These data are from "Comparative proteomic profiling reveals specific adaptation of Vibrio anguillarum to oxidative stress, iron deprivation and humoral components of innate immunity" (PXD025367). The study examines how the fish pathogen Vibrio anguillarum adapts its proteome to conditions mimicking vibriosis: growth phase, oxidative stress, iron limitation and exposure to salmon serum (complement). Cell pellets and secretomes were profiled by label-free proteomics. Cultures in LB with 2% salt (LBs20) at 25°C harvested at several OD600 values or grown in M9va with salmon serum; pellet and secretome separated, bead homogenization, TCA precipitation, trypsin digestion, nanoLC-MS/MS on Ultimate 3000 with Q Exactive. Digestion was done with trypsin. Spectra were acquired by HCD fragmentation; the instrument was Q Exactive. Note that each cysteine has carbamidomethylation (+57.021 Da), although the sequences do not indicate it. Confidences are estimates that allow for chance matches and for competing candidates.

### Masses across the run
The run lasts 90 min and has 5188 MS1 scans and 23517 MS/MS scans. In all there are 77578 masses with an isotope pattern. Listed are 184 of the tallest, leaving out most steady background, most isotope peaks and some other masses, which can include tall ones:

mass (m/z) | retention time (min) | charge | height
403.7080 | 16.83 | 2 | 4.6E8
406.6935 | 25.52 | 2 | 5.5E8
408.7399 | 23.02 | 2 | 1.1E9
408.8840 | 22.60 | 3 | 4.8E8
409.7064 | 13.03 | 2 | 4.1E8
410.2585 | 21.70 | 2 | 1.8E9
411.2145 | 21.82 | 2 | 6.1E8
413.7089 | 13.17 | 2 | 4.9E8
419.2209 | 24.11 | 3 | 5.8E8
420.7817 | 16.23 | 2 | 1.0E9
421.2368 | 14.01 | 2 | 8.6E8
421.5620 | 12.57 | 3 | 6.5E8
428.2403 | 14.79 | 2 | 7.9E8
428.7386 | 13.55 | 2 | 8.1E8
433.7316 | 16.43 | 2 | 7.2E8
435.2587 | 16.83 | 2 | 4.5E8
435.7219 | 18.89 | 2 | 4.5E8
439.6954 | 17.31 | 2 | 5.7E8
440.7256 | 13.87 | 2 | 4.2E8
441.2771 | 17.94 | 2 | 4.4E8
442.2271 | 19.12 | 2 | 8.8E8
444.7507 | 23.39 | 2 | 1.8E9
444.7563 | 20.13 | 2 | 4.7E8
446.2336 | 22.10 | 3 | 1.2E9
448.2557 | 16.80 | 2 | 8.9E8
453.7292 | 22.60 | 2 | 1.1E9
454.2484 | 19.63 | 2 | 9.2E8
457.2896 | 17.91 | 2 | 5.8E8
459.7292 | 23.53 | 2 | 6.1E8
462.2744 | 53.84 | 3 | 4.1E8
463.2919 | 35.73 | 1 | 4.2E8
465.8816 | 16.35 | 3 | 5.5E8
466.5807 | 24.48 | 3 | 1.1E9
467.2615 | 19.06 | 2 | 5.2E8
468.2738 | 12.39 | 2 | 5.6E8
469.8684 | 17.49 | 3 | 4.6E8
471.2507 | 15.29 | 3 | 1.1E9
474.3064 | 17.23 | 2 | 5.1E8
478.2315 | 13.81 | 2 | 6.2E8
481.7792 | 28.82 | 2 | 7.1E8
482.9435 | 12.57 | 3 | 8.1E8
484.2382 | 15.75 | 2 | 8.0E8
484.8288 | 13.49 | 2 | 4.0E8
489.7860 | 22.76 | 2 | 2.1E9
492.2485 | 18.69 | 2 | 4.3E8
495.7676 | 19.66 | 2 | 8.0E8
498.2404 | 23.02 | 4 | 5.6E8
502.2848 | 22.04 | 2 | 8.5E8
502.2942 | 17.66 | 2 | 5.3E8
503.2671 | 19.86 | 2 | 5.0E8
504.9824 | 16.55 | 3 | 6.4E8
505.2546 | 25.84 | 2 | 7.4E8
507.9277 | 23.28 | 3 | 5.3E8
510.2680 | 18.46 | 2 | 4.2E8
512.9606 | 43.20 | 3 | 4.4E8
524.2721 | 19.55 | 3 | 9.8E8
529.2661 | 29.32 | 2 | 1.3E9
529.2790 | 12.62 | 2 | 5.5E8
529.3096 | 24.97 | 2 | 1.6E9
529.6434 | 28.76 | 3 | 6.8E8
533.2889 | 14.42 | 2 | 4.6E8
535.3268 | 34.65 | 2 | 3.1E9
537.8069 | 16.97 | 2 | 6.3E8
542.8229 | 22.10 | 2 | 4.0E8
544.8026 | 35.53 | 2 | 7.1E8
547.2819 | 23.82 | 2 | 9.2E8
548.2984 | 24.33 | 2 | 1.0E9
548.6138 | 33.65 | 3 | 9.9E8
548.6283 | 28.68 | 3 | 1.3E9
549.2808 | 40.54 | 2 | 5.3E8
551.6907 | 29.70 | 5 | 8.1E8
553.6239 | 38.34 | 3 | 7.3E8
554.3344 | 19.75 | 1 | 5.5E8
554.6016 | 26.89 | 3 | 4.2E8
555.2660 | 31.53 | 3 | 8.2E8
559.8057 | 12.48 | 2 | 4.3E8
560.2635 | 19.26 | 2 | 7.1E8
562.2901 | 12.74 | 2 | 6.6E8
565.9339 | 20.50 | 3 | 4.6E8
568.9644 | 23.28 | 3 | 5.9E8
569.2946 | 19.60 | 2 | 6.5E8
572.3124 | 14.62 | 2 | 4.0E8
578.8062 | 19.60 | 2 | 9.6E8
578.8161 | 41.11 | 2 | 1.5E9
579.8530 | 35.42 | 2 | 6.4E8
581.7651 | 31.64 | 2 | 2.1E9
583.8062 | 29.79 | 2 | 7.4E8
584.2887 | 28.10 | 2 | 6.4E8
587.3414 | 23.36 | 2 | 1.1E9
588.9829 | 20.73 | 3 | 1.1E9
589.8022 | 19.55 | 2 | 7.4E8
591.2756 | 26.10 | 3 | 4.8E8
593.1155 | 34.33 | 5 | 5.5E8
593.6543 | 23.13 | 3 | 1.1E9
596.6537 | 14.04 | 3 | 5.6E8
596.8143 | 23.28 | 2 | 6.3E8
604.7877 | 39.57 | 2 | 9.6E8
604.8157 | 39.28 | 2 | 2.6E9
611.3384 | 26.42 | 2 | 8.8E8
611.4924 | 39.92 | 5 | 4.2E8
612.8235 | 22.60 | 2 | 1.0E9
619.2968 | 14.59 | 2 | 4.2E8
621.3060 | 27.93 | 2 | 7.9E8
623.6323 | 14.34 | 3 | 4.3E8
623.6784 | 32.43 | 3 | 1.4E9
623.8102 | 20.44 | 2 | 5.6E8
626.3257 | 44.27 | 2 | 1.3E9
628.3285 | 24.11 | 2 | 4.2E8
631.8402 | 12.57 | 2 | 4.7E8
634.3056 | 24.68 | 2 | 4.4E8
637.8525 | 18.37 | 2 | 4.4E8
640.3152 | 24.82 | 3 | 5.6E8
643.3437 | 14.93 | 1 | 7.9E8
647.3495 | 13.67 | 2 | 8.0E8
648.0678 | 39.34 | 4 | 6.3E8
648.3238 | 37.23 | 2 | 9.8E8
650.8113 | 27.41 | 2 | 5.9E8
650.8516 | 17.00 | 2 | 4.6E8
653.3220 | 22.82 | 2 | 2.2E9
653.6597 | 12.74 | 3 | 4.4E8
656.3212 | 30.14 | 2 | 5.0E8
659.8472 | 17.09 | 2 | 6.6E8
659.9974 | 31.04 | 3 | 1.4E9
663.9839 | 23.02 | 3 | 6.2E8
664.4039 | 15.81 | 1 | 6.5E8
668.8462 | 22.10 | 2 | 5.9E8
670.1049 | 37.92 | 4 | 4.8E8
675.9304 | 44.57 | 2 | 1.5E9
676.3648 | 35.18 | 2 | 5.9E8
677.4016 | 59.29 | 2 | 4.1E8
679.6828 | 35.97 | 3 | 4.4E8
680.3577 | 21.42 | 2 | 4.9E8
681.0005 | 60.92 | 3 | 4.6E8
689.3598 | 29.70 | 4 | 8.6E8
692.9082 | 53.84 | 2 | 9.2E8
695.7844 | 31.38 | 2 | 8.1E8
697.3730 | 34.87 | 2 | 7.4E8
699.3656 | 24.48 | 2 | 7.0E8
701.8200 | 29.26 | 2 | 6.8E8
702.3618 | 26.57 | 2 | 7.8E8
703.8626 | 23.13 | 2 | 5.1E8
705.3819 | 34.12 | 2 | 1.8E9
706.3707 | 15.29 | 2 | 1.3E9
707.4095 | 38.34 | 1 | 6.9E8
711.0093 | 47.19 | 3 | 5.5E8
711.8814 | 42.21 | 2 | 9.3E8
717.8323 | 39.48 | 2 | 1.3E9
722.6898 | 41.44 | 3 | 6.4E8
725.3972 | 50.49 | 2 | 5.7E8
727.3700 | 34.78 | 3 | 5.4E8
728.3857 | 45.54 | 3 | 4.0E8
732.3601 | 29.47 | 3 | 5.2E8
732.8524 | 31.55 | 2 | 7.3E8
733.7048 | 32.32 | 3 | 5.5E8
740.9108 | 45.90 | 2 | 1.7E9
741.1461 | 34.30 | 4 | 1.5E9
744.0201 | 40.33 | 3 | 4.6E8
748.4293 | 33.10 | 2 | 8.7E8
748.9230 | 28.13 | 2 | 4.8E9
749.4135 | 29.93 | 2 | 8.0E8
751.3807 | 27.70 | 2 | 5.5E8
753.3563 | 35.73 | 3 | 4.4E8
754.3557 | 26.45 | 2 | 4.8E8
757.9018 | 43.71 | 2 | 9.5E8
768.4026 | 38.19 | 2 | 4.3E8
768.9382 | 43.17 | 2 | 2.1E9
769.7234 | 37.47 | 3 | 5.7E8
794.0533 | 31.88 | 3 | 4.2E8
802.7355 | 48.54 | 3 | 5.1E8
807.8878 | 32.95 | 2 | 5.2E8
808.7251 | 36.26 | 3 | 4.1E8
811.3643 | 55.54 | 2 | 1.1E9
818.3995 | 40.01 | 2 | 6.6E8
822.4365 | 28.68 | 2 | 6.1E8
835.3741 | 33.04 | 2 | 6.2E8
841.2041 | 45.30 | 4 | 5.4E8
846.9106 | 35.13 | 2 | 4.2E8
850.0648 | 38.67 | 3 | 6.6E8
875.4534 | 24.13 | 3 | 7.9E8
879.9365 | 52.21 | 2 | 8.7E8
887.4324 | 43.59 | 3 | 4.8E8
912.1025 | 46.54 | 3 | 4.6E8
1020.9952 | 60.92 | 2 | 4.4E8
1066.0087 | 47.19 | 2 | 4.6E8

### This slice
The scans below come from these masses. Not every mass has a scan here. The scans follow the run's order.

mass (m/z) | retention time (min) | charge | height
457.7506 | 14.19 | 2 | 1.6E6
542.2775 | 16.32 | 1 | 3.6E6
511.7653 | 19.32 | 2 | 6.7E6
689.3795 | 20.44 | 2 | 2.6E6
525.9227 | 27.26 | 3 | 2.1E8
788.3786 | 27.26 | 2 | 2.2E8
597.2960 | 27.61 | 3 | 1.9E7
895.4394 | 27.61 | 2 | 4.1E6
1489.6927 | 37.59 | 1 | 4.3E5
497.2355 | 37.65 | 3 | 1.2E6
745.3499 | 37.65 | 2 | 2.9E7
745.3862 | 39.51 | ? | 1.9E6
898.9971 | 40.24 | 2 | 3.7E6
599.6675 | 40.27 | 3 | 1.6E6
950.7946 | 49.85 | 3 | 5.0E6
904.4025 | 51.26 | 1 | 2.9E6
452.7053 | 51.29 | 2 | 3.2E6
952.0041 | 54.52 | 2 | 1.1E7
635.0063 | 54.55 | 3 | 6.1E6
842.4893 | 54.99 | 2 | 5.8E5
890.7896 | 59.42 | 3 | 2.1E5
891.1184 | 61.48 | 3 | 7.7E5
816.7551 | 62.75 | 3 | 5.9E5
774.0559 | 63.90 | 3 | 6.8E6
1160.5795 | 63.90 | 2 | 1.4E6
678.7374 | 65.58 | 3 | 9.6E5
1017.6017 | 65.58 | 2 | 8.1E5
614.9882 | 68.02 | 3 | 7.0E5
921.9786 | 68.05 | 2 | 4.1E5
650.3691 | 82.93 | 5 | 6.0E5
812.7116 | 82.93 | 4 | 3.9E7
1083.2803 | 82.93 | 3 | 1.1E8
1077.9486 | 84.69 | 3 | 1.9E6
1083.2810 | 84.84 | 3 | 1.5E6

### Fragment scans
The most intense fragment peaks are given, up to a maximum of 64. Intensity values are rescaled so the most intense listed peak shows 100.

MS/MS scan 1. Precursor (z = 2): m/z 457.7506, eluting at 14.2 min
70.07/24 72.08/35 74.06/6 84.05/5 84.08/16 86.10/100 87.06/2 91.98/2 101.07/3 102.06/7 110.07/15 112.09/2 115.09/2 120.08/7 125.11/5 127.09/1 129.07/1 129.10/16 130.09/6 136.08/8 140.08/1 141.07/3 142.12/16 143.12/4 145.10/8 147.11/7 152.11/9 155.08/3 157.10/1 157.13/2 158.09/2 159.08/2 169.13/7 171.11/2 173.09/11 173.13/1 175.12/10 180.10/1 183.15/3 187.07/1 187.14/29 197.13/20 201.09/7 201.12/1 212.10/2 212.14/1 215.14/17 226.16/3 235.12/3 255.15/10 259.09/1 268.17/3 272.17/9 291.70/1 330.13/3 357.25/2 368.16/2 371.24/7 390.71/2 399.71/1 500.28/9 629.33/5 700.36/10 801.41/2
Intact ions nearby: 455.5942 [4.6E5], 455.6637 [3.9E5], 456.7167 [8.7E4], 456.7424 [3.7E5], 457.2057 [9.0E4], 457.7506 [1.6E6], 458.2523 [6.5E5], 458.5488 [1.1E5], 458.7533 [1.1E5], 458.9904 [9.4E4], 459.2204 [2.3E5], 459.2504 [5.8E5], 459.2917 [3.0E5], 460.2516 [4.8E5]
Top hit: LTAEEVPR [very high]
Ion assignments: 70.07 imm P, 72.08 imm V, 74.06 imm T, 84.05 imm E-H2O, 86.10 imm L/I, 102.06 imm E, 112.09 imm R-NH3, 145.10 internal-TA-CO, 155.08 internal-TA-H2O, 158.09 y1-NH3, 173.09 internal-TA, 175.12 y1, 187.14 a2, 197.13 b2-H2O, 201.09 internal-AE, 215.14 b2, 255.15 y2-NH3, 259.09 internal-EE, 268.17 b3-H2O, 272.17 y2, 330.13 internal-AEE, 371.24 y3, 500.28 y4, 629.33 y5, 700.36 y6, 801.41 y7

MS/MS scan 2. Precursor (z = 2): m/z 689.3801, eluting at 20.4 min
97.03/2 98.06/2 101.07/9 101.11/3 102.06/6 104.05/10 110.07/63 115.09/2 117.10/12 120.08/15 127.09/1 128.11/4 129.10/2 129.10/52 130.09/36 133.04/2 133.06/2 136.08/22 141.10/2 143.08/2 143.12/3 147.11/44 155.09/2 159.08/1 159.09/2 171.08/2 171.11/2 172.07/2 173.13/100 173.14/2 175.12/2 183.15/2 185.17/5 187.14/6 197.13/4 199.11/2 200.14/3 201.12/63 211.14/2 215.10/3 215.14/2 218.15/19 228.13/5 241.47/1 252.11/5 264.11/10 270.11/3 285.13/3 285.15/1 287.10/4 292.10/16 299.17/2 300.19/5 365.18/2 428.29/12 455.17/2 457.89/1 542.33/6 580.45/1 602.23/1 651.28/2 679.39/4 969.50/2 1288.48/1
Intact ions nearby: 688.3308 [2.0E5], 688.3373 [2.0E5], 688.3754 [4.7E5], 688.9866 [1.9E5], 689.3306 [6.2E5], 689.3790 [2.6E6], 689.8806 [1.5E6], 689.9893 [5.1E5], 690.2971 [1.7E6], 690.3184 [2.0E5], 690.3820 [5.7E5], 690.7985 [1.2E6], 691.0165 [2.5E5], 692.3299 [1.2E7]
Top hit: SLVDNGIHNPLAK [very high]
Ion assignments: 101.11 imm K, 110.07 imm H, 129.10 y1-H2O, 130.09 y1-NH3, 143.12 internal-GI-CO, 147.11 y1, 171.11 internal-GI, 172.07 internal-NG, 173.13 a2, 183.15 internal-PL-CO, 200.14 y2-H2O, 201.12 b2, 211.14 internal-PL, 215.10 internal-VD, 218.15 y2, 252.11 internal-HN, 285.15 internal-NGI, 287.10 internal-DNG, 300.19 b3, 428.29 y4, 542.33 y5, 679.39 y6

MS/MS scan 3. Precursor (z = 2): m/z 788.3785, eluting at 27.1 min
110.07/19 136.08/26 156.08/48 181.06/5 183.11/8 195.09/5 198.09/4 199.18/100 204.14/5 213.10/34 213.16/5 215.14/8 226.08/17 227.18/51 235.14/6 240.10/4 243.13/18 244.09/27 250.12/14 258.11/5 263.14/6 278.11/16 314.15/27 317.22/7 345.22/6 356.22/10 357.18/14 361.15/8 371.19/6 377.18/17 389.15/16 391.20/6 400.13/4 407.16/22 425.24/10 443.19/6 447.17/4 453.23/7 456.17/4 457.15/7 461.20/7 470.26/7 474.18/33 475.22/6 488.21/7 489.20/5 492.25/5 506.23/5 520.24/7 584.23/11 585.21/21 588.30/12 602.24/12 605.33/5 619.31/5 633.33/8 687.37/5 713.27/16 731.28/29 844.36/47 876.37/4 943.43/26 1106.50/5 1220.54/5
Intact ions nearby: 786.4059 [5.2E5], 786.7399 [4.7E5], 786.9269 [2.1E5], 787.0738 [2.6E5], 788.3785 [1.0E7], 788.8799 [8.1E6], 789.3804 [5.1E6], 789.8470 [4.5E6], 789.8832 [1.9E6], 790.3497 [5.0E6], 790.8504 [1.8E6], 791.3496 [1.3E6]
Top hit: LLENYVIEQCTGH [very high]
Ion assignments: 110.07 imm H, 136.08 imm Y, 156.08 y1, 195.09 y2-H2O, 199.18 a2, 213.10 y2, 213.16 internal-VI, 215.14 internal-LE-CO, 226.08 internal-EN-H2O, 227.18 b2, 235.14 internal-YV-CO, 240.10 internal-EQ-H2O, 243.13 internal-LE, 244.09 internal-EN, 250.12 internal-NY-CO, 258.11 internal-EQ, 263.14 internal-YV, 278.11 internal-NY, 314.15 y3, 356.22 b3, 357.18 internal-LEN, 371.19 internal-IEQ, 377.18 internal-NYV, 389.15 internal-ENY-H2O, 407.16 internal-ENY, 447.17 internal-QCTG, 453.23 b4-NH3, 456.17 y4-H2O, 470.26 b4, 474.18 y4, 506.23 internal-ENYV, 520.24 internal-LENY, 584.23 y5-H2O, 585.21 y5-NH3, 602.24 y5, 605.33 a5, 633.33 b5, 713.27 y6-H2O, 731.28 y6, 844.36 y7, 943.43 y8, 1106.50 y9, 1220.54 y10

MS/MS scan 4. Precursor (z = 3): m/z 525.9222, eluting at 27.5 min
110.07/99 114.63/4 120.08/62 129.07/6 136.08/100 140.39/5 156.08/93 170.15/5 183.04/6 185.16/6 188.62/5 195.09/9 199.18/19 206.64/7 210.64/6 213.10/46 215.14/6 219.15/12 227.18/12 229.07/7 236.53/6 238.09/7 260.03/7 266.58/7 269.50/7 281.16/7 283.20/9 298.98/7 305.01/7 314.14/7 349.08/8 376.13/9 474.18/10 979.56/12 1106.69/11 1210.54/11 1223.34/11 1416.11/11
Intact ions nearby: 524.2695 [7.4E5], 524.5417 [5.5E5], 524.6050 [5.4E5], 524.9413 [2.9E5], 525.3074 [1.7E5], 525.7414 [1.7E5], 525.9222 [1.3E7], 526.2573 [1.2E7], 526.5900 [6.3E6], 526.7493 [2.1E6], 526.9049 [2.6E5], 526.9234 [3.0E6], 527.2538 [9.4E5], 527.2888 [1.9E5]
The same neutral mass as scan 3, in a different charge state and at about the same time. The peaks in common include scan 3's b2, y1, y2, y3 and y4.
Top hit: LLENYVIEQCTGH [moderate]
Ion assignments: 110.07 imm H, 136.08 imm Y, 156.08 y1, 195.09 y2-H2O, 199.18 a2, 213.10 y2, 227.18 b2, 314.14 y3, 474.18 y4

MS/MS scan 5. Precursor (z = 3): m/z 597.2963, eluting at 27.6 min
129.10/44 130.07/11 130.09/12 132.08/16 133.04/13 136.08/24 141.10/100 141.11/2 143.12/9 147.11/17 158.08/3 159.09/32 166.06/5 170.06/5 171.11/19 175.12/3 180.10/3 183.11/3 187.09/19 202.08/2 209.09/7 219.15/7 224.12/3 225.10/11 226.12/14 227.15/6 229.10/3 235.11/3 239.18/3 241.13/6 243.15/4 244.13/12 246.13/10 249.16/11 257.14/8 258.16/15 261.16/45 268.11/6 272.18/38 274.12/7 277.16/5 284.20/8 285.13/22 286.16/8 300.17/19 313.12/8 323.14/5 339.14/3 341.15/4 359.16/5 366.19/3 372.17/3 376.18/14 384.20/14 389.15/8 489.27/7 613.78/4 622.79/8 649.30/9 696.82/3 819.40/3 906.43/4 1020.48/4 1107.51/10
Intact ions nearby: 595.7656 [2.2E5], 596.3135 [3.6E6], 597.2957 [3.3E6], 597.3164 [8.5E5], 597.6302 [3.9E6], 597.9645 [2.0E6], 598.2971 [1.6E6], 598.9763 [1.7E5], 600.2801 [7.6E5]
Top hit: IWVFHSNSGLCLDNK [very high]
Ion assignments: 129.10 y1-H2O, 130.09 y1-NH3, 133.04 imm C(cam), 147.11 y1, 159.09 imm W, 243.15 y2-H2O, 244.13 y2-NH3, 261.16 y2, 272.18 a2, 300.17 b2, 339.14 internal-HSN, 359.16 y3-NH3, 372.17 internal-FHS, 376.18 y3, 384.20 internal-VFH, 389.15 internal-CLD, 489.27 y4, 613.78 y11-H2O²⁺, 622.79 y11²⁺, 649.30 y5, 819.40 y7, 906.43 y8, 1020.48 y9, 1107.51 y10

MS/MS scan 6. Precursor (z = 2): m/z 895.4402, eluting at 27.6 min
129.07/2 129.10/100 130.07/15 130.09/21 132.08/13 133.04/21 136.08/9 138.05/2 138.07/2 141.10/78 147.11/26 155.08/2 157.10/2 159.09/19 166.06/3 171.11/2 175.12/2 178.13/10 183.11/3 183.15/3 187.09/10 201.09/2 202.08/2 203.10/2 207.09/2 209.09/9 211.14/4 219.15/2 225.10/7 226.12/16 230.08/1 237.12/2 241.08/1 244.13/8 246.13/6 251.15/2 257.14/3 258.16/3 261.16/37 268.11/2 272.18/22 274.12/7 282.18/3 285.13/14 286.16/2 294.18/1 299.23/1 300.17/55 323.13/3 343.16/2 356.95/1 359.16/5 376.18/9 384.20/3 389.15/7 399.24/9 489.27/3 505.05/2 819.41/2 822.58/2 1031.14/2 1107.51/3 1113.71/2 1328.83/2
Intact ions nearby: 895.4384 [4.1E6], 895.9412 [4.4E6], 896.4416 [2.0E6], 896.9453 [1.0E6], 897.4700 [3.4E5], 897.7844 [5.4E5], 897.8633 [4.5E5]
Same neutral mass as scan 5, at another charge and at about the same time. Shared peaks include that scan's b2, y1, y2, y3, y4, y7 and y10.
Top hit: IWVFHSNSGLCLDNK [very high]
Ion assignments: 129.10 y1-H2O, 130.09 y1-NH3, 133.04 imm C(cam), 147.11 y1, 159.09 imm W, 244.13 y2-NH3, 261.16 y2, 272.18 a2, 300.17 b2, 343.16 internal-LDN, 359.16 y3-NH3, 376.18 y3, 384.20 internal-VFH, 389.15 internal-CLD, 399.24 b3, 489.27 y4, 819.41 y7, 1107.51 y10

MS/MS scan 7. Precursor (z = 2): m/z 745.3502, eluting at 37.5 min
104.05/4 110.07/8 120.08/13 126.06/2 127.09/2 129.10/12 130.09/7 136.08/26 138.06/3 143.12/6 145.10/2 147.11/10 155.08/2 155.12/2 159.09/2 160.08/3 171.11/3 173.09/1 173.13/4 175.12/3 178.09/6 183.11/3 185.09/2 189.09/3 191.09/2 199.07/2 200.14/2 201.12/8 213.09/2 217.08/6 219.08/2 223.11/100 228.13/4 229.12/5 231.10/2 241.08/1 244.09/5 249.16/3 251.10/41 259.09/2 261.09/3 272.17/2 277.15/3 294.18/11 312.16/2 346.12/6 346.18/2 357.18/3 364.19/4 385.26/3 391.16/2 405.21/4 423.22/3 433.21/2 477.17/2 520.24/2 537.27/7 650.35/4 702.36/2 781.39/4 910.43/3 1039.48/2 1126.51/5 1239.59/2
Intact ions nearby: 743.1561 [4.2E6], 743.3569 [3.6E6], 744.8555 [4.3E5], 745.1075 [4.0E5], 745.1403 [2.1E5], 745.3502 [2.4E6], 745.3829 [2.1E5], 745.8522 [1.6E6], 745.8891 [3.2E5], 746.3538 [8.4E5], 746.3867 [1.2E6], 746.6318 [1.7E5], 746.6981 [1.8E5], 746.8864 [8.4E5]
Top hit: SYLSEEMLNEFK [very high]
Ion assignments: 104.05 imm M, 120.08 imm F, 129.10 y1-H2O, 130.09 y1-NH3, 136.08 imm Y, 147.11 y1, 173.13 internal-LS-CO, 183.11 internal-LS-H2O, 189.09 internal-SE-CO, 199.07 internal-SE-H2O, 200.14 internal-LN-CO, 201.12 internal-LS, 217.08 internal-SE, 223.11 a2, 228.13 internal-LN, 231.10 internal-EE-CO, 241.08 internal-EE-H2O, 244.09 internal-NE, 251.10 b2, 259.09 internal-EE, 261.09 internal-EM, 277.15 y2-NH3, 294.18 y2, 346.12 internal-SEE, 346.18 b3-H2O, 357.18 internal-LNE, 364.19 b3, 391.16 internal-NEF, 405.21 y3-H2O, 423.22 y3, 433.21 b4-H2O, 477.17 internal-SEEM, 520.24 y8²⁺, 537.27 y4, 650.35 y5, 781.39 y6, 910.43 y7, 1039.48 y8, 1126.51 y9, 1239.59 y10

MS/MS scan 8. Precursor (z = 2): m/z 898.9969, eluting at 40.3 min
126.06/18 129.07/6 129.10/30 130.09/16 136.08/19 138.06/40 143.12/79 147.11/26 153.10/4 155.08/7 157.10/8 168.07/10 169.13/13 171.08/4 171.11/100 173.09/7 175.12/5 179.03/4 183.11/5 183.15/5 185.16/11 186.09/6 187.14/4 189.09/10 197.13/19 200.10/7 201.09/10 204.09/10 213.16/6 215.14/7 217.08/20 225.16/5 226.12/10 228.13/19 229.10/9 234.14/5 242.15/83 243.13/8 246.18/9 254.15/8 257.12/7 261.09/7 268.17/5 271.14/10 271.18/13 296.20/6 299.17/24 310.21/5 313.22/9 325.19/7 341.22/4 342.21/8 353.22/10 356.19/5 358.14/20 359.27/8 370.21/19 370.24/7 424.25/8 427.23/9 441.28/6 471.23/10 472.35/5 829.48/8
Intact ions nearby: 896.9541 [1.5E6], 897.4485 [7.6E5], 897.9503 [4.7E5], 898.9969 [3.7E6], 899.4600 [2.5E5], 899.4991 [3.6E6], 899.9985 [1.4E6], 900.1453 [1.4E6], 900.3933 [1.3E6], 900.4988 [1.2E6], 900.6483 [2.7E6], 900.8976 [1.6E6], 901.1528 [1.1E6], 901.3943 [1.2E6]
Top hit: AVAVGAGIAEEPMEIIVK [high]
Ion assignments: 129.10 y1-H2O, 130.09 y1-NH3, 143.12 a2, 147.11 y1, 153.10 b2-H2O, 171.11 b2, 186.09 internal-GAG, 228.13 internal-AVG, 242.15 b3, 246.18 y2, 299.17 internal-AVGA, 313.22 a4, 341.22 b4, 358.14 internal-EPM, 359.27 y3, 471.23 internal-PMEI, 472.35 y4, 829.48 y7

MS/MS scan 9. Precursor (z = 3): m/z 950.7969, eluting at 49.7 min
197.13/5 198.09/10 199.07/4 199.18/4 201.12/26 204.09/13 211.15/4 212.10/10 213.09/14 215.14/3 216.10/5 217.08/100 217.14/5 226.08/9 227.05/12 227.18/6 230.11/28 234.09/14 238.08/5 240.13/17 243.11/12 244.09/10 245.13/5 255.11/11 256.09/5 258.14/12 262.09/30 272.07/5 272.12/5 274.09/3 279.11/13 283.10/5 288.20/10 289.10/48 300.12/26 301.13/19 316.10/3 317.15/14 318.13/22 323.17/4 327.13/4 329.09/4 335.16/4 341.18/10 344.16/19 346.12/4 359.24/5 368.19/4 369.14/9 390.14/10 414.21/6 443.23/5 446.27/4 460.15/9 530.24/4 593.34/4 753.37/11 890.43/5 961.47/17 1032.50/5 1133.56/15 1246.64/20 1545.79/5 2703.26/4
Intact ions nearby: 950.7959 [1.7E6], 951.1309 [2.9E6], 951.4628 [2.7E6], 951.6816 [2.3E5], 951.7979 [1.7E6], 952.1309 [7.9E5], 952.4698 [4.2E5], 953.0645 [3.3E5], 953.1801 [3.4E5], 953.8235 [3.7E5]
Top hit: SETCQGSIVTQNWILTAAHCFSAIR [very high]
Ion assignments: 199.07 b2-H2O, 217.08 b2, 240.13 internal-GSI-H2O, 258.14 internal-GSI, 288.20 y2, 300.12 b3-H2O, 318.13 b3, 344.16 internal-TQN, 346.12 internal-CQG, 359.24 y3, 390.14 internal-TCQ, 414.21 internal-NWI, 443.23 internal-VTQN, 446.27 y4, 460.15 b4-H2O, 530.24 internal-TQNW, 593.34 y5, 753.37 y6, 890.43 y7, 961.47 y8, 1032.50 y9, 1133.56 y10, 1246.64 y11, 1545.79 y13

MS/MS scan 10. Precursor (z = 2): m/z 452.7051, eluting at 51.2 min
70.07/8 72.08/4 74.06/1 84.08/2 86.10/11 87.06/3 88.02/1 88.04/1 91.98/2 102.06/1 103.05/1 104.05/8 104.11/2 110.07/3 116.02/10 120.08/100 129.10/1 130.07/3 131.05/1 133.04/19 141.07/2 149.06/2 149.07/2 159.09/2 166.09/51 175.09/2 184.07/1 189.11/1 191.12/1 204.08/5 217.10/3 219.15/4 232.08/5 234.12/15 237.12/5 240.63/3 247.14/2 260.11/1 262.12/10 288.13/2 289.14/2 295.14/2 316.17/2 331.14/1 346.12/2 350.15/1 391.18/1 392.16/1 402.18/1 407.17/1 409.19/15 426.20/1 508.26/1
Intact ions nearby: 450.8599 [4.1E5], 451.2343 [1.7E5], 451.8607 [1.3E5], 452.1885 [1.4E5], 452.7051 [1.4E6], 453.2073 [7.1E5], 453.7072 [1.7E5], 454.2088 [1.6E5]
Top hit: NFFVCAF [high]
Ion assignments: 72.08 imm V, 87.06 a1, 120.08 imm F, 133.04 imm C(cam), 166.09 y1, 204.08 internal-CA-CO, 219.15 internal-FV-CO, 232.08 internal-CA, 234.12 a2, 237.12 y2, 247.14 internal-FV, 260.11 internal-VC, 262.12 b2, 295.14 internal-FF, 331.14 internal-VCA, 391.18 b3-H2O, 392.16 b3-NH3, 407.17 internal-FVC, 409.19 b3, 508.26 b4

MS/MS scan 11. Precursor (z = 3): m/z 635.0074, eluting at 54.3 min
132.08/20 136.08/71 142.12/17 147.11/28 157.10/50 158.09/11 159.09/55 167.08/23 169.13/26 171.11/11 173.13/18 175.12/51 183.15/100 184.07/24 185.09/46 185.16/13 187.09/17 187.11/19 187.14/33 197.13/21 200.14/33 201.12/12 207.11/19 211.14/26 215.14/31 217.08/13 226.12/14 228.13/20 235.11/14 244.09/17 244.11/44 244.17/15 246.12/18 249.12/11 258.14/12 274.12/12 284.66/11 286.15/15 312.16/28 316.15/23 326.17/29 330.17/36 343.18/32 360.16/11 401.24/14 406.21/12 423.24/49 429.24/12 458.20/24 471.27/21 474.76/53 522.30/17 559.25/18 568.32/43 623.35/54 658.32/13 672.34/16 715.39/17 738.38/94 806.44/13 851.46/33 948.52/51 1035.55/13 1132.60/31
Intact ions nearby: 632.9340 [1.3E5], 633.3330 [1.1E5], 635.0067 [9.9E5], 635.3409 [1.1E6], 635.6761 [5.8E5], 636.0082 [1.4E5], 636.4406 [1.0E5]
Top hit: ITDVWGVPSPIDTVFTR [very high]
Ion assignments: 157.10 internal-GV, 158.09 y1-NH3, 159.09 imm W, 167.08 internal-PS-H2O, 173.13 internal-TV-CO, 175.12 y1, 183.15 internal-PI-CO, 185.09 internal-PS, 187.14 a2, 197.13 b2-H2O, 201.12 internal-TV, 211.14 internal-PI, 215.14 b2, 217.08 internal-TD, 244.11 internal-WG, 249.12 internal-FT, 286.15 internal-VW, 312.16 b3-H2O, 316.15 internal-TDV, 326.17 internal-PID, 330.17 b3, 343.18 internal-VWG, 401.24 a4, 406.21 y3-NH3, 423.24 y3, 429.24 b4, 458.20 internal-DVWG, 474.76 y8²⁺, 522.30 y4, 623.35 y5, 672.34 b6, 738.38 y6, 851.46 y7, 948.52 y8, 1035.55 y9, 1132.60 y10

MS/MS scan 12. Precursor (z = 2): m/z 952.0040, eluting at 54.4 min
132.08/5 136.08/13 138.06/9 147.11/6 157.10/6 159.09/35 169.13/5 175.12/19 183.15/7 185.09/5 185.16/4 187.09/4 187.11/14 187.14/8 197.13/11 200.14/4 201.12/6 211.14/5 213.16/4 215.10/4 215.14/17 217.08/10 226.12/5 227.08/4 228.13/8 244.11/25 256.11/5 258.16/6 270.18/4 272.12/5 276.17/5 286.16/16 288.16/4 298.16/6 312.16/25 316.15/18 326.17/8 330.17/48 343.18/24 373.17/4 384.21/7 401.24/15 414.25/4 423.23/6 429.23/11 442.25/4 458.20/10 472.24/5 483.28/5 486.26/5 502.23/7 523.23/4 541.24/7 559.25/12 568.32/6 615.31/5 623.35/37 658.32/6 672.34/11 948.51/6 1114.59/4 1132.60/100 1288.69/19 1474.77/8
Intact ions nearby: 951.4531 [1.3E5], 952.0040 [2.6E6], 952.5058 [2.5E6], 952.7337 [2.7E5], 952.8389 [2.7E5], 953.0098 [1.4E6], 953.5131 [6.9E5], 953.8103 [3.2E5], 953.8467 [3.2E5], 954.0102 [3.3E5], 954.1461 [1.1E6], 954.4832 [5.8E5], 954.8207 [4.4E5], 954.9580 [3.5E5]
The same neutral mass as scan 11, at another charge and at about the same time. Shared peaks include scan 11's b3, b4, b6, y1, y3, y5, y8 and y10.
Top hit: ITDVWGVPSPIDTVFTR [very high]
Ion assignments: 157.10 internal-GV, 159.09 imm W, 175.12 y1, 183.15 internal-PI-CO, 185.09 internal-PS, 187.11 internal-DV-CO, 187.14 a2, 197.13 b2-H2O, 201.12 internal-TV, 211.14 internal-PI, 215.10 internal-DV, 215.14 b2, 217.08 internal-TD, 244.11 internal-WG, 258.16 internal-VW-CO, 276.17 y2, 286.16 internal-VW, 312.16 b3-H2O, 316.15 internal-TDV, 326.17 internal-PID, 330.17 b3, 343.18 internal-VWG, 401.24 a4, 423.23 y3, 429.23 b4, 442.25 internal-VWGV, 458.20 internal-DVWG, 502.23 internal-TDVW, 615.31 b5, 623.35 y5, 672.34 b6, 948.51 y8, 1114.59 y10-H2O, 1132.60 y10, 1288.69 y12, 1474.77 y13

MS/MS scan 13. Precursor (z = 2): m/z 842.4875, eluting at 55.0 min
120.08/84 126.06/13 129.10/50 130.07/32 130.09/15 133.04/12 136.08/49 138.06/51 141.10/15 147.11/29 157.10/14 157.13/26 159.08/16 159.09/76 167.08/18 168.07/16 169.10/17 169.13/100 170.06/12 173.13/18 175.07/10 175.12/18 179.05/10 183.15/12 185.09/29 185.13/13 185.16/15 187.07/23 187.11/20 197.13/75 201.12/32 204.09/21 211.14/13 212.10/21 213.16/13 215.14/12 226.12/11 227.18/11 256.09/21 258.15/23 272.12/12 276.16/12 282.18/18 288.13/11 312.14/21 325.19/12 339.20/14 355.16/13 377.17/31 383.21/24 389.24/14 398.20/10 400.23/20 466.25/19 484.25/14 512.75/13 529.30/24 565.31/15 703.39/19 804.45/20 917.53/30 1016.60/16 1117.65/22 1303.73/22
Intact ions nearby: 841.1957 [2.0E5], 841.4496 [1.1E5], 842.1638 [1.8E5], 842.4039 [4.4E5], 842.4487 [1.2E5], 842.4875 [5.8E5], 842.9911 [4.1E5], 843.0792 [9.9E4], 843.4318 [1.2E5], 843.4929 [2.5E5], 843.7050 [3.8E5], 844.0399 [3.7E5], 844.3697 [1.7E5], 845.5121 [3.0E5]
Top hit: AIPVWTVITNSIIEK [very high]
Ion assignments: 129.10 y1-H2O, 130.09 y1-NH3, 147.11 y1, 157.13 a2, 159.09 imm W, 185.13 b2, 258.15 y2-H2O, 276.16 y2, 282.18 b3, 383.21 internal-PVW, 389.24 y3, 484.25 internal-PVWT, 703.39 y6, 804.45 y7, 917.53 y8, 1016.60 y9, 1117.65 y10, 1303.73 y11

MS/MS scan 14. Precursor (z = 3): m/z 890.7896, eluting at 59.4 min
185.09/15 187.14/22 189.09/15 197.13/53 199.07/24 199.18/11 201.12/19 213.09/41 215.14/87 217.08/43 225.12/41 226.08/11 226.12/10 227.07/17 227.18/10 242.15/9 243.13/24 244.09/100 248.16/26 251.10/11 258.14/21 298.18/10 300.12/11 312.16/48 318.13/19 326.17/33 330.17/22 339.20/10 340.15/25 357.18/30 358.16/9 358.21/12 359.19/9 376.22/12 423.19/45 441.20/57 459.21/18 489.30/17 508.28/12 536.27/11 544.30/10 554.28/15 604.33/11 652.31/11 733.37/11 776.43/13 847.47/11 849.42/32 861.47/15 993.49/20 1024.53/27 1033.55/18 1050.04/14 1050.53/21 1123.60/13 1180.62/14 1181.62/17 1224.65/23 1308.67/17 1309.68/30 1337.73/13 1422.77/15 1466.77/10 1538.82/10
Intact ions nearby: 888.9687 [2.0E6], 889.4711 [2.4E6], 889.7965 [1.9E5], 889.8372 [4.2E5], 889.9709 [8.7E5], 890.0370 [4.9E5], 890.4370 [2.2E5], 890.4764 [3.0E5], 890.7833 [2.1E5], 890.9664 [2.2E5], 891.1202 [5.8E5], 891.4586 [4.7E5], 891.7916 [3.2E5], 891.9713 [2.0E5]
Top hit: ELDTLITDTMAELTVYKEDIQTK [very high]
Ion assignments: 215.14 a2, 225.12 b2-H2O, 243.13 b2, 248.16 y2, 300.12 internal-TDT-H2O, 318.13 internal-TDT, 330.17 a3, 340.15 b3-H2O, 357.18 internal-DIQ, 358.16 b3, 358.21 y3-H2O, 359.19 y3-NH3, 376.22 y3, 441.20 b4-H2O, 459.21 b4, 489.30 y4, 554.28 b5-H2O, 604.33 y5, 733.37 y6, 861.47 y7, 993.49 y17²⁺, 1024.53 y8, 1050.04 y18²⁺, 1050.53 y18²⁺ iso1, 1123.60 y9, 1224.65 y10, 1337.73 y11, 1466.77 y12

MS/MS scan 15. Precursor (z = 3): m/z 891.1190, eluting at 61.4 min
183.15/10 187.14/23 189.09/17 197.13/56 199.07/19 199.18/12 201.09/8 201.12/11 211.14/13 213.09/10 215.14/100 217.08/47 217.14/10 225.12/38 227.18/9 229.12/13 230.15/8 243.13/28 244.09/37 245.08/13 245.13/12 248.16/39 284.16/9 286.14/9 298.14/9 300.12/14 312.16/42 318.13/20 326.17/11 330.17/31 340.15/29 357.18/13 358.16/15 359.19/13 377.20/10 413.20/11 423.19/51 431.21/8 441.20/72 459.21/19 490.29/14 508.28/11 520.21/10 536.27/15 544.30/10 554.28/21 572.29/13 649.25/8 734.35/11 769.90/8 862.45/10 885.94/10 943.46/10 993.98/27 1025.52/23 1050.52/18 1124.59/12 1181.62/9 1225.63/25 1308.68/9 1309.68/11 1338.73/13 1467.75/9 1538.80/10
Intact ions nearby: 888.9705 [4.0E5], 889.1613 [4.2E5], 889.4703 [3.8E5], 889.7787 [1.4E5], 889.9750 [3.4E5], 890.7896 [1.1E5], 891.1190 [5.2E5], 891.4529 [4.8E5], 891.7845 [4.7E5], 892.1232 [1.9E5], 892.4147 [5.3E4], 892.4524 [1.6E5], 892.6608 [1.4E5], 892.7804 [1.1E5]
Compared with scan 14, the neutral mass is about 0.99 Da heavier. Recurring here: scan 14's b2, b3, b4 and y2. Moved by the same mass: scan 14's y3 to 377.20, y4 to 490.29, y6 to 734.35, y7 to 862.45, y8 to 1025.52.
Top hit: ELDTLITDTMAELTVYKEDIQ[+0.9840]TK [very high]
Ion assignments: 189.09 internal-DT-CO, 199.07 internal-DT-H2O, 199.18 internal-LI-CO, 201.09 internal-AE, 201.12 internal-TV, 215.14 a2, 217.08 internal-DT, 225.12 b2-H2O, 227.18 internal-LI, 229.12 internal-LD, 230.15 y2-H2O, 243.13 b2, 245.08 internal-ED, 248.16 y2, 300.12 internal-TDT-H2O, 318.13 internal-TDT, 330.17 a3, 340.15 b3-H2O, 358.16 b3, 359.19 y3-H2O, 377.20 y3, 431.21 a4, 441.20 b4-H2O, 459.21 b4, 490.29 y4, 544.30 a5, 554.28 b5-H2O, 572.29 b5, 734.35 y6, 769.90 y13²⁺, 862.45 y7, 885.94 y15²⁺, 943.46 y16²⁺, 993.98 y17²⁺, 1025.52 y8, 1050.52 y18²⁺, 1124.59 y9, 1225.63 y10, 1338.73 y11, 1467.75 y12, 1538.80 y13

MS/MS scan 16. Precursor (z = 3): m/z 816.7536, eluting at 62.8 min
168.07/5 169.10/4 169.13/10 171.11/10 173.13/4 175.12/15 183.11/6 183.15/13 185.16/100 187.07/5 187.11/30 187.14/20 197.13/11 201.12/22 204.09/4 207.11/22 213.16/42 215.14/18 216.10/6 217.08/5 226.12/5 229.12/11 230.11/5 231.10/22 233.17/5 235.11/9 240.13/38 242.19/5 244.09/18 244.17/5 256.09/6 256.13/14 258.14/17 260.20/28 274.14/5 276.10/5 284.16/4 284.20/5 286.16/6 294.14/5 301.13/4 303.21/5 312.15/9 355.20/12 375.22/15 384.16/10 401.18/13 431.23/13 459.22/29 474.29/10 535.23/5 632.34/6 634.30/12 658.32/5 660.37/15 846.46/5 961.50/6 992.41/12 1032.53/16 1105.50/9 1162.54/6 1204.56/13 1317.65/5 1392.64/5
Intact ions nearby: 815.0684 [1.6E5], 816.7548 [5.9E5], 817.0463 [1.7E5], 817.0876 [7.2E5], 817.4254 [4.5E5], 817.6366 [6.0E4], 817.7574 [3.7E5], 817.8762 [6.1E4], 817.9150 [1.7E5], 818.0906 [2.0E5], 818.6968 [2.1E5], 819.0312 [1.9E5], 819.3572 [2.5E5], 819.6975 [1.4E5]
Top hit: IVAYYHVGADDLVADSVWVDIK [very high]
Ion assignments: 185.16 a2, 213.16 b2, 242.19 y2-H2O, 244.09 internal-GAD, 260.20 y2, 284.20 b3, 375.22 y3, 401.18 internal-WVD, 474.29 y4, 535.23 internal-AYYH, 660.37 y5, 961.50 y8, 1032.53 y9, 1204.56 b11, 1317.65 b12

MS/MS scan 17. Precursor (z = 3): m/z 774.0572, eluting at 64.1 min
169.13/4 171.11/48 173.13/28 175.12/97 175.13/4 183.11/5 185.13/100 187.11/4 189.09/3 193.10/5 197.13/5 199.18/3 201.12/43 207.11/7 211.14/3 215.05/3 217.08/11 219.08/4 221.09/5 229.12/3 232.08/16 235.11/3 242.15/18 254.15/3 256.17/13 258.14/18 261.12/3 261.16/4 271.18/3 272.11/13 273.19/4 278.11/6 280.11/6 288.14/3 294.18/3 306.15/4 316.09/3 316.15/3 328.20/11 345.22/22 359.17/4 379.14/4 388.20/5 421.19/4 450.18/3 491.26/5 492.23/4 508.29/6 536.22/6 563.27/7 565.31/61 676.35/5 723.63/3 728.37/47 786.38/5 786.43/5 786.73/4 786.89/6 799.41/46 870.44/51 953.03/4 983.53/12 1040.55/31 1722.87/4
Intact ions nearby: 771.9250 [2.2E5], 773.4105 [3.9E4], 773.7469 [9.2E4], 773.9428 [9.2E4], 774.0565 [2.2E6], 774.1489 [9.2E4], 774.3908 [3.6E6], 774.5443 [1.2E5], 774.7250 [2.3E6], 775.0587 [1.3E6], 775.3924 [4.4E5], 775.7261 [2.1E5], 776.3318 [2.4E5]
Top hit: LAACFLDSMASLGLAAYGYGIR [very high]
Ion assignments: 171.11 internal-LG, 173.13 internal-SL-CO, 175.12 y1, 183.11 internal-SL-H2O, 185.13 b2, 193.10 internal-YG-CO, 201.12 internal-SL, 207.11 internal-AY-CO, 219.08 internal-SM, 221.09 internal-YG, 229.12 internal-LD, 232.08 internal-AC, 235.11 internal-AY, 242.15 internal-GLA, 256.17 b3, 258.14 internal-SLG, 261.16 internal-FL, 271.18 y2-NH3, 278.11 internal-GYG, 306.15 internal-AAY, 316.15 internal-LDS, 328.20 y3-NH3, 345.22 y3, 379.14 internal-ACF, 421.19 internal-CFL, 450.18 internal-AACF, 491.26 y4-NH3, 492.23 internal-ACFL, 508.29 y4, 536.22 internal-CFLD, 563.27 b5, 565.31 y5, 676.35 b6, 728.37 y6, 799.41 y7, 870.44 y8, 983.53 y9, 1040.55 y10

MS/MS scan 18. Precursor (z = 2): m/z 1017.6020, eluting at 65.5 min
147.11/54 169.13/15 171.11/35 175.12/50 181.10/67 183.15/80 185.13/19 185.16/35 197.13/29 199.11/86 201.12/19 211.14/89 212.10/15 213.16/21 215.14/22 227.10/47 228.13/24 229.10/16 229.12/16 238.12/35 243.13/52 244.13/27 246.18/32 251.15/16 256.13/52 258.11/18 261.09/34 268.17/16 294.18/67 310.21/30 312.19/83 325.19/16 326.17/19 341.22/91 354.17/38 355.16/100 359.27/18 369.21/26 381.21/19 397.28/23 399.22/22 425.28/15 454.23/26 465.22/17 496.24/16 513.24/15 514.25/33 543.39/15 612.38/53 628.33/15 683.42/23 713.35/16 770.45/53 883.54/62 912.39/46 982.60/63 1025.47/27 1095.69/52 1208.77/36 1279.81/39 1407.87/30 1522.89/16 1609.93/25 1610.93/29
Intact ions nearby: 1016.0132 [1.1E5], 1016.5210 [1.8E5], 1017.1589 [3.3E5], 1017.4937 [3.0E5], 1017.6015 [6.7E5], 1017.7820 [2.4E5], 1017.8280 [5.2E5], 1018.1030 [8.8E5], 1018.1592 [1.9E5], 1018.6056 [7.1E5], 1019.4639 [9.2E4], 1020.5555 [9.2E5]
Top hit: LPTLSDGAALLVLSAPNLLR [very high]
Ion assignments: 175.12 y1, 183.15 a2, 211.14 b2, 238.12 internal-SAP-H2O, 256.13 internal-SAP, 294.18 b3-H2O, 312.19 b3, 325.19 internal-PNL, 341.22 internal-NLL, 369.21 internal-LSAP, 397.28 a4, 399.22 internal-PTLS, 425.28 b4, 514.25 internal-PTLSD, 612.38 y5, 683.42 y6, 770.45 y7, 883.54 y8, 982.60 y9, 1095.69 y10, 1208.77 y11, 1279.81 y12, 1407.87 y14, 1522.89 y15, 1609.93 y16, 1610.93 y16 iso1

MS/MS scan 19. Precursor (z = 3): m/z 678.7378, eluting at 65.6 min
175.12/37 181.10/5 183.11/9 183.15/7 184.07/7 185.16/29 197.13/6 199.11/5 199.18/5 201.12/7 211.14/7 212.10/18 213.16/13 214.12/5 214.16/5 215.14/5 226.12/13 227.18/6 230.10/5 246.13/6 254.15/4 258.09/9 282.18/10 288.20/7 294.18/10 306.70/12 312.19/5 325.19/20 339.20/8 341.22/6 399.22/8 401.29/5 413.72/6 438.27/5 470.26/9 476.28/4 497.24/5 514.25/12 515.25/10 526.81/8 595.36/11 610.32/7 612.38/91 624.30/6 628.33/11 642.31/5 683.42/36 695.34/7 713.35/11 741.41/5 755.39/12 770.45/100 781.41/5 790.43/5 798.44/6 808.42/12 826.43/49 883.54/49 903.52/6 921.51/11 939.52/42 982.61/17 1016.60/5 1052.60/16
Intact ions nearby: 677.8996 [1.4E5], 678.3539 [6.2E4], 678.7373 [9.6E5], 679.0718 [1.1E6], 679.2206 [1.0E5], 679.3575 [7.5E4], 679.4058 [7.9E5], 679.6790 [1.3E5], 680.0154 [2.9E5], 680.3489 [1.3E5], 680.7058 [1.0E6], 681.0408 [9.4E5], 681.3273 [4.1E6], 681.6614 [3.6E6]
Same neutral mass as scan 18, at another charge and at about the same time. Recurring here: scan 18's b2, b3, y1, y5, y6, y7, y8 and y9.
Top hit: LPTLSDGAALLVLSAPNLLR [very high]
Ion assignments: 175.12 y1, 181.10 internal-PT-H2O, 183.11 internal-LS-H2O, 183.15 a2, 185.16 internal-LV-CO, 197.13 internal-TL-H2O, 199.11 internal-PT, 199.18 internal-LL-CO, 201.12 internal-LS, 211.14 b2, 212.10 internal-PN, 213.16 internal-LV, 215.14 internal-TL, 227.18 internal-LL, 288.20 y2, 294.18 b3-H2O, 306.70 y5²⁺, 312.19 b3, 325.19 internal-PNL, 341.22 internal-NLL, 399.22 internal-PTLS, 401.29 y3, 438.27 internal-PNLL, 514.25 internal-PTLSD, 595.36 y5-NH3, 612.38 y5, 683.42 y6, 755.39 b8, 770.45 y7, 798.44 a9, 808.42 b9-H2O, 826.43 b9, 883.54 y8, 921.51 b10-H2O, 939.52 b10, 982.61 y9, 1052.60 b11

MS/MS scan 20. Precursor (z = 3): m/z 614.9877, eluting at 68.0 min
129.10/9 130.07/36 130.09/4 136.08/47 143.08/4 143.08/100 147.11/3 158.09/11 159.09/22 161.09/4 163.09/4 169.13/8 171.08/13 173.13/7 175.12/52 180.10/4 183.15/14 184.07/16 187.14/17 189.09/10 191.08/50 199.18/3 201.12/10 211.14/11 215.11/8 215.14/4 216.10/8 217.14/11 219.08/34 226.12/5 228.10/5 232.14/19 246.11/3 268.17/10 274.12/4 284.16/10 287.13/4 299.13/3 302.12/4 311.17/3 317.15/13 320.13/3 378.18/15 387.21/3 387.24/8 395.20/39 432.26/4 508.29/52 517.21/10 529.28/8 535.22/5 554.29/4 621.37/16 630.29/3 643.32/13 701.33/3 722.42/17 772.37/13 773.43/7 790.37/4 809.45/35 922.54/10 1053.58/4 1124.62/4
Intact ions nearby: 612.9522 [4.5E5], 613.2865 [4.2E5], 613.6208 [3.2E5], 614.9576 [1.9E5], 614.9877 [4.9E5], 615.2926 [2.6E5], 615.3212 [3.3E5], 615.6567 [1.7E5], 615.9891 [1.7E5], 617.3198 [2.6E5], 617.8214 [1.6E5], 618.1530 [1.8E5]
Top hit: SMTSGAIAAMLSTILYGR [very high]
Ion assignments: 136.08 imm Y, 143.08 internal-AA, 158.09 y1-NH3, 161.09 internal-TS-CO, 171.08 internal-TS-H2O, 173.13 internal-LS-CO, 175.12 y1, 187.14 internal-TI-CO, 189.09 internal-TS, 191.08 a2, 201.12 internal-LS, 215.11 y2-NH3, 215.14 internal-TI, 216.10 internal-SGA, 219.08 b2, 228.10 internal-TSG-H2O, 232.14 y2, 246.11 internal-TSG, 274.12 internal-AAM, 302.12 b3-H2O, 317.15 internal-TSGA, 320.13 b3, 378.18 y3-NH3, 387.21 internal-IAAM, 395.20 y3, 508.29 y4, 517.21 b6-H2O, 535.22 b6, 554.29 y10-NH3²⁺, 621.37 y5, 630.29 b7-H2O, 701.33 b8-H2O, 722.42 y6, 772.37 b9-H2O, 790.37 b9, 809.45 y7, 922.54 y8, 1053.58 y9, 1124.62 y10

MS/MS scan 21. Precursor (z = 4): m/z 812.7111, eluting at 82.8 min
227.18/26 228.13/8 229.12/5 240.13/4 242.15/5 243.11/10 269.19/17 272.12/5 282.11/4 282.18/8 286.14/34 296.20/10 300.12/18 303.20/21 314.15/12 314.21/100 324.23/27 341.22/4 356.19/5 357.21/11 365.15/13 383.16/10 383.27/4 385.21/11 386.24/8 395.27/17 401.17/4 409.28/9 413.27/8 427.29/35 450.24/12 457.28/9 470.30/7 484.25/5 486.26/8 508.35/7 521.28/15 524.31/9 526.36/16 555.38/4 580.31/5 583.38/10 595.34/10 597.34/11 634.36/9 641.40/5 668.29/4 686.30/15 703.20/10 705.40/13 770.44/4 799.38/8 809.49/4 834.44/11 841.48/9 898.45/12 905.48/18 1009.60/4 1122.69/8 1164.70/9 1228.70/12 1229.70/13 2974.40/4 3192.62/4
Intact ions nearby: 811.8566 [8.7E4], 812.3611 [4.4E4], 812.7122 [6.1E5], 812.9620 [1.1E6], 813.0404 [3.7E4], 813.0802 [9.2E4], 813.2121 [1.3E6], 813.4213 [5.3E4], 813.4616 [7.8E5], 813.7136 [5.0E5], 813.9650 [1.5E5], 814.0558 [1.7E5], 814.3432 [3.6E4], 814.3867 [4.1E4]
Top hit: SLILVGLAQNLPDSTLGDLVPLIAEALAM[+15.9949]GVK [high]
Ion assignments: 227.18 internal-LI, 228.13 internal-NL, 229.12 internal-DL, 242.15 internal-GLA, 243.11 internal-QN, 272.12 internal-AEA, 282.11 internal-PDS-H2O, 286.14 internal-LGD, 296.20 b3-H2O, 300.12 internal-PDS, 303.20 y3, 314.15 internal-AQN, 314.21 b3, 324.23 internal-PLI, 341.22 internal-VGLA, 356.19 internal-QNL, 383.27 internal-ILVG, 385.21 internal-GDLV, 386.24 y4-CH4SO, 395.27 internal-PLIA, 401.17 internal-PDST, 409.28 b4-H2O, 427.29 b4, 450.24 y4, 457.28 y5-CH4SO, 508.35 b5-H2O, 521.28 y5, 524.31 internal-PLIAE, 526.36 b5, 555.38 a6, 583.38 b6, 595.34 internal-PLIAEA, 634.36 y6, 641.40 y7-CH4SO, 705.40 y7, 770.44 y8-CH4SO, 834.44 y8, 841.48 y9-CH4SO, 905.48 y9, 1009.60 b10, 1122.69 b11, 1164.70 y12-CH4SO, 1228.70 y12, 1229.70 y12 iso1

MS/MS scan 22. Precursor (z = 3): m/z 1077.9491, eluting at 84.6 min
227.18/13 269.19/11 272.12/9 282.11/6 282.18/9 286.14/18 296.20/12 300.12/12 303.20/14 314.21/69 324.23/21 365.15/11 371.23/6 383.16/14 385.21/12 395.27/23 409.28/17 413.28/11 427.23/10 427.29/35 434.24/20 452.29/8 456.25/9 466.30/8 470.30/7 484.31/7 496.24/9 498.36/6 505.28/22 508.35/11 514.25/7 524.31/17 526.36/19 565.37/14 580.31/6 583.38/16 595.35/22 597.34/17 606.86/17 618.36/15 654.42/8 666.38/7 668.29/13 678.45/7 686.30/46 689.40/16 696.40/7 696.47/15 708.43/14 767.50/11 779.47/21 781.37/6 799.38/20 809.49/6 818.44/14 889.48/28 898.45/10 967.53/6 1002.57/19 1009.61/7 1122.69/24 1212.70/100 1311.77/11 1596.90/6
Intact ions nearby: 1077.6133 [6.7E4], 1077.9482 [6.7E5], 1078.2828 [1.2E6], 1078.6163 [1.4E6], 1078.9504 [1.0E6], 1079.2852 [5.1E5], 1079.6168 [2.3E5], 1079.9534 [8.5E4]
Relative to scan 21, this peptide measures about 15.99 Da lighter. Shared peaks include that scan's b3, b4, b5, b6, b10, b11 and y3. Shifted by that mass: scan 21's y4 to 434.24, y5 to 505.28, y6 to 618.36, y7 to 689.40, y8 to 818.44.
Top hit: SLILVGLAQNLPDSTLGDLVPLIAEALAMGVK [very high]
Ion assignments: 227.18 internal-LI, 272.12 internal-AEA, 282.11 internal-PDS-H2O, 286.14 internal-LGD, 296.20 b3-H2O, 300.12 internal-PDS, 303.20 y3, 314.21 b3, 324.23 internal-PLI, 385.21 internal-GDLV, 395.27 internal-PLIA, 409.28 b4-H2O, 427.23 internal-LAQN, 427.29 b4, 434.24 y4, 498.36 a5, 505.28 y5, 508.35 b5-H2O, 514.25 internal-PDSTL, 524.31 internal-PLIAE, 526.36 b5, 565.37 b6-H2O, 583.38 b6, 595.35 internal-PLIAEA, 606.86 y12²⁺, 618.36 y6, 678.45 b7-H2O, 689.40 y7, 696.47 b7, 767.50 b8, 818.44 y8, 889.48 y9, 1002.57 y10, 1009.61 b10, 1122.69 b11, 1212.70 y12, 1311.77 y13, 1596.90 y16

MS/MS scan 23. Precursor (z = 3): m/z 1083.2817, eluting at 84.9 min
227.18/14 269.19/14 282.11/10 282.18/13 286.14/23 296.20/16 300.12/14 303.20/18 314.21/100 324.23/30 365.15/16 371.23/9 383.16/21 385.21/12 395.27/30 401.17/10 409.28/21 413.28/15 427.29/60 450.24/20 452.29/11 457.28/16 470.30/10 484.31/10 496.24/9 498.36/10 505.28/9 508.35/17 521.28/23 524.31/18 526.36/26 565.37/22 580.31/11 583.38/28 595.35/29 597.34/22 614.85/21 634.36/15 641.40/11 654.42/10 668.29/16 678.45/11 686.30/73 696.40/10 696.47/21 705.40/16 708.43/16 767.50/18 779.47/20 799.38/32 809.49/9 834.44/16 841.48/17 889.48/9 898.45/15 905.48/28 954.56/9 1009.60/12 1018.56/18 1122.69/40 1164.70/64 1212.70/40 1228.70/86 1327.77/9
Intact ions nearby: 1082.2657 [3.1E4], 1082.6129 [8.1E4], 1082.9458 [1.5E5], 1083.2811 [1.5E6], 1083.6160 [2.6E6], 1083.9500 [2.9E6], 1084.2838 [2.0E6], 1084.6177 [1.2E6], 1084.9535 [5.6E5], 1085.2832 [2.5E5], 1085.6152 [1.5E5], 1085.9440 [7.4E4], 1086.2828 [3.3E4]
Same neutral mass as scan 21, in a different charge state, but 2 min later. Recurring here: that scan's y3, y4, y5, y6, y7, y8, y9 and y12.
Top hit: SLILVGLAQNLPDSTLGDLVPLIAEALAM[+15.9949]GVK [very high]
Ion assignments: 227.18 internal-LI, 282.11 internal-PDS-H2O, 286.14 internal-LGD, 296.20 b3-H2O, 300.12 internal-PDS, 303.20 y3, 314.21 b3, 324.23 internal-PLI, 385.21 internal-GDLV, 395.27 internal-PLIA, 401.17 internal-PDST, 409.28 b4-H2O, 427.29 b4, 450.24 y4, 457.28 y5-CH4SO, 498.36 a5, 508.35 b5-H2O, 521.28 y5, 524.31 internal-PLIAE, 526.36 b5, 565.37 b6-H2O, 583.38 b6, 595.35 internal-PLIAEA, 614.85 y12²⁺, 634.36 y6, 641.40 y7-CH4SO, 678.45 b7-H2O, 696.47 b7, 705.40 y7, 767.50 b8, 834.44 y8, 841.48 y9-CH4SO, 905.48 y9, 954.56 y10-CH4SO, 1009.60 b10, 1018.56 y10, 1122.69 b11, 1164.70 y12-CH4SO, 1228.70 y12, 1327.77 y13

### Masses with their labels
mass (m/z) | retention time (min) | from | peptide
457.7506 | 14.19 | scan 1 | LTAEEVPR
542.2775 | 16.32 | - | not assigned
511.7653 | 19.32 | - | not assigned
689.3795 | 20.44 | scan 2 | SLVDNGIHNPLAK
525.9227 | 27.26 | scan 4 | LLENYVIEQCTGH (uncertain)
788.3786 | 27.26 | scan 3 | LLENYVIEQCTGH
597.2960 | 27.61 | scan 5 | IWVFHSNSGLCLDNK
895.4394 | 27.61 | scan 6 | IWVFHSNSGLCLDNK
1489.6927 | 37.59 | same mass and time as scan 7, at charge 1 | SYLSEEMLNEFK
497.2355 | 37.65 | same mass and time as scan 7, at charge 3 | SYLSEEMLNEFK
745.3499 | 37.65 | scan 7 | SYLSEEMLNEFK
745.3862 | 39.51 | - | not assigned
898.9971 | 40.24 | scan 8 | AVAVGAGIAEEPMEIIVK
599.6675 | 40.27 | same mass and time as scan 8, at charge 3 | AVAVGAGIAEEPMEIIVK
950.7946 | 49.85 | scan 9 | SETCQGSIVTQNWILTAAHCFSAIR
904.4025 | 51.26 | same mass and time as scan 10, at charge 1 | NFFVCAF
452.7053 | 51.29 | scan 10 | NFFVCAF
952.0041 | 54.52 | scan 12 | ITDVWGVPSPIDTVFTR
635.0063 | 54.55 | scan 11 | ITDVWGVPSPIDTVFTR
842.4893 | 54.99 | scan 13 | AIPVWTVITNSIIEK
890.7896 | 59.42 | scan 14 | ELDTLITDTMAELTVYKEDIQTK
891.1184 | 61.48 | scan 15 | ELDTLITDTMAELTVYKEDIQ[+0.9840]TK
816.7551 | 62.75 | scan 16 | IVAYYHVGADDLVADSVWVDIK
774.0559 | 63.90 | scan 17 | LAACFLDSMASLGLAAYGYGIR
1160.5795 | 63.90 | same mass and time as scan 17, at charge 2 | LAACFLDSMASLGLAAYGYGIR
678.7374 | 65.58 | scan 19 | LPTLSDGAALLVLSAPNLLR
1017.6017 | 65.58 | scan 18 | LPTLSDGAALLVLSAPNLLR
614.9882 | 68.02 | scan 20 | SMTSGAIAAMLSTILYGR
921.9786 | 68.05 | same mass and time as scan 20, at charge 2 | SMTSGAIAAMLSTILYGR
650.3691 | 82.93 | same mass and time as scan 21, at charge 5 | SLILVGLAQNLPDSTLGDLVPLIAEALAM[+15.9949]GVK
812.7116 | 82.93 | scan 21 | SLILVGLAQNLPDSTLGDLVPLIAEALAM[+15.9949]GVK
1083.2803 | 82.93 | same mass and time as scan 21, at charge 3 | SLILVGLAQNLPDSTLGDLVPLIAEALAM[+15.9949]GVK
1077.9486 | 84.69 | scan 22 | SLILVGLAQNLPDSTLGDLVPLIAEALAMGVK
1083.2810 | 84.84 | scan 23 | SLILVGLAQNLPDSTLGDLVPLIAEALAM[+15.9949]GVK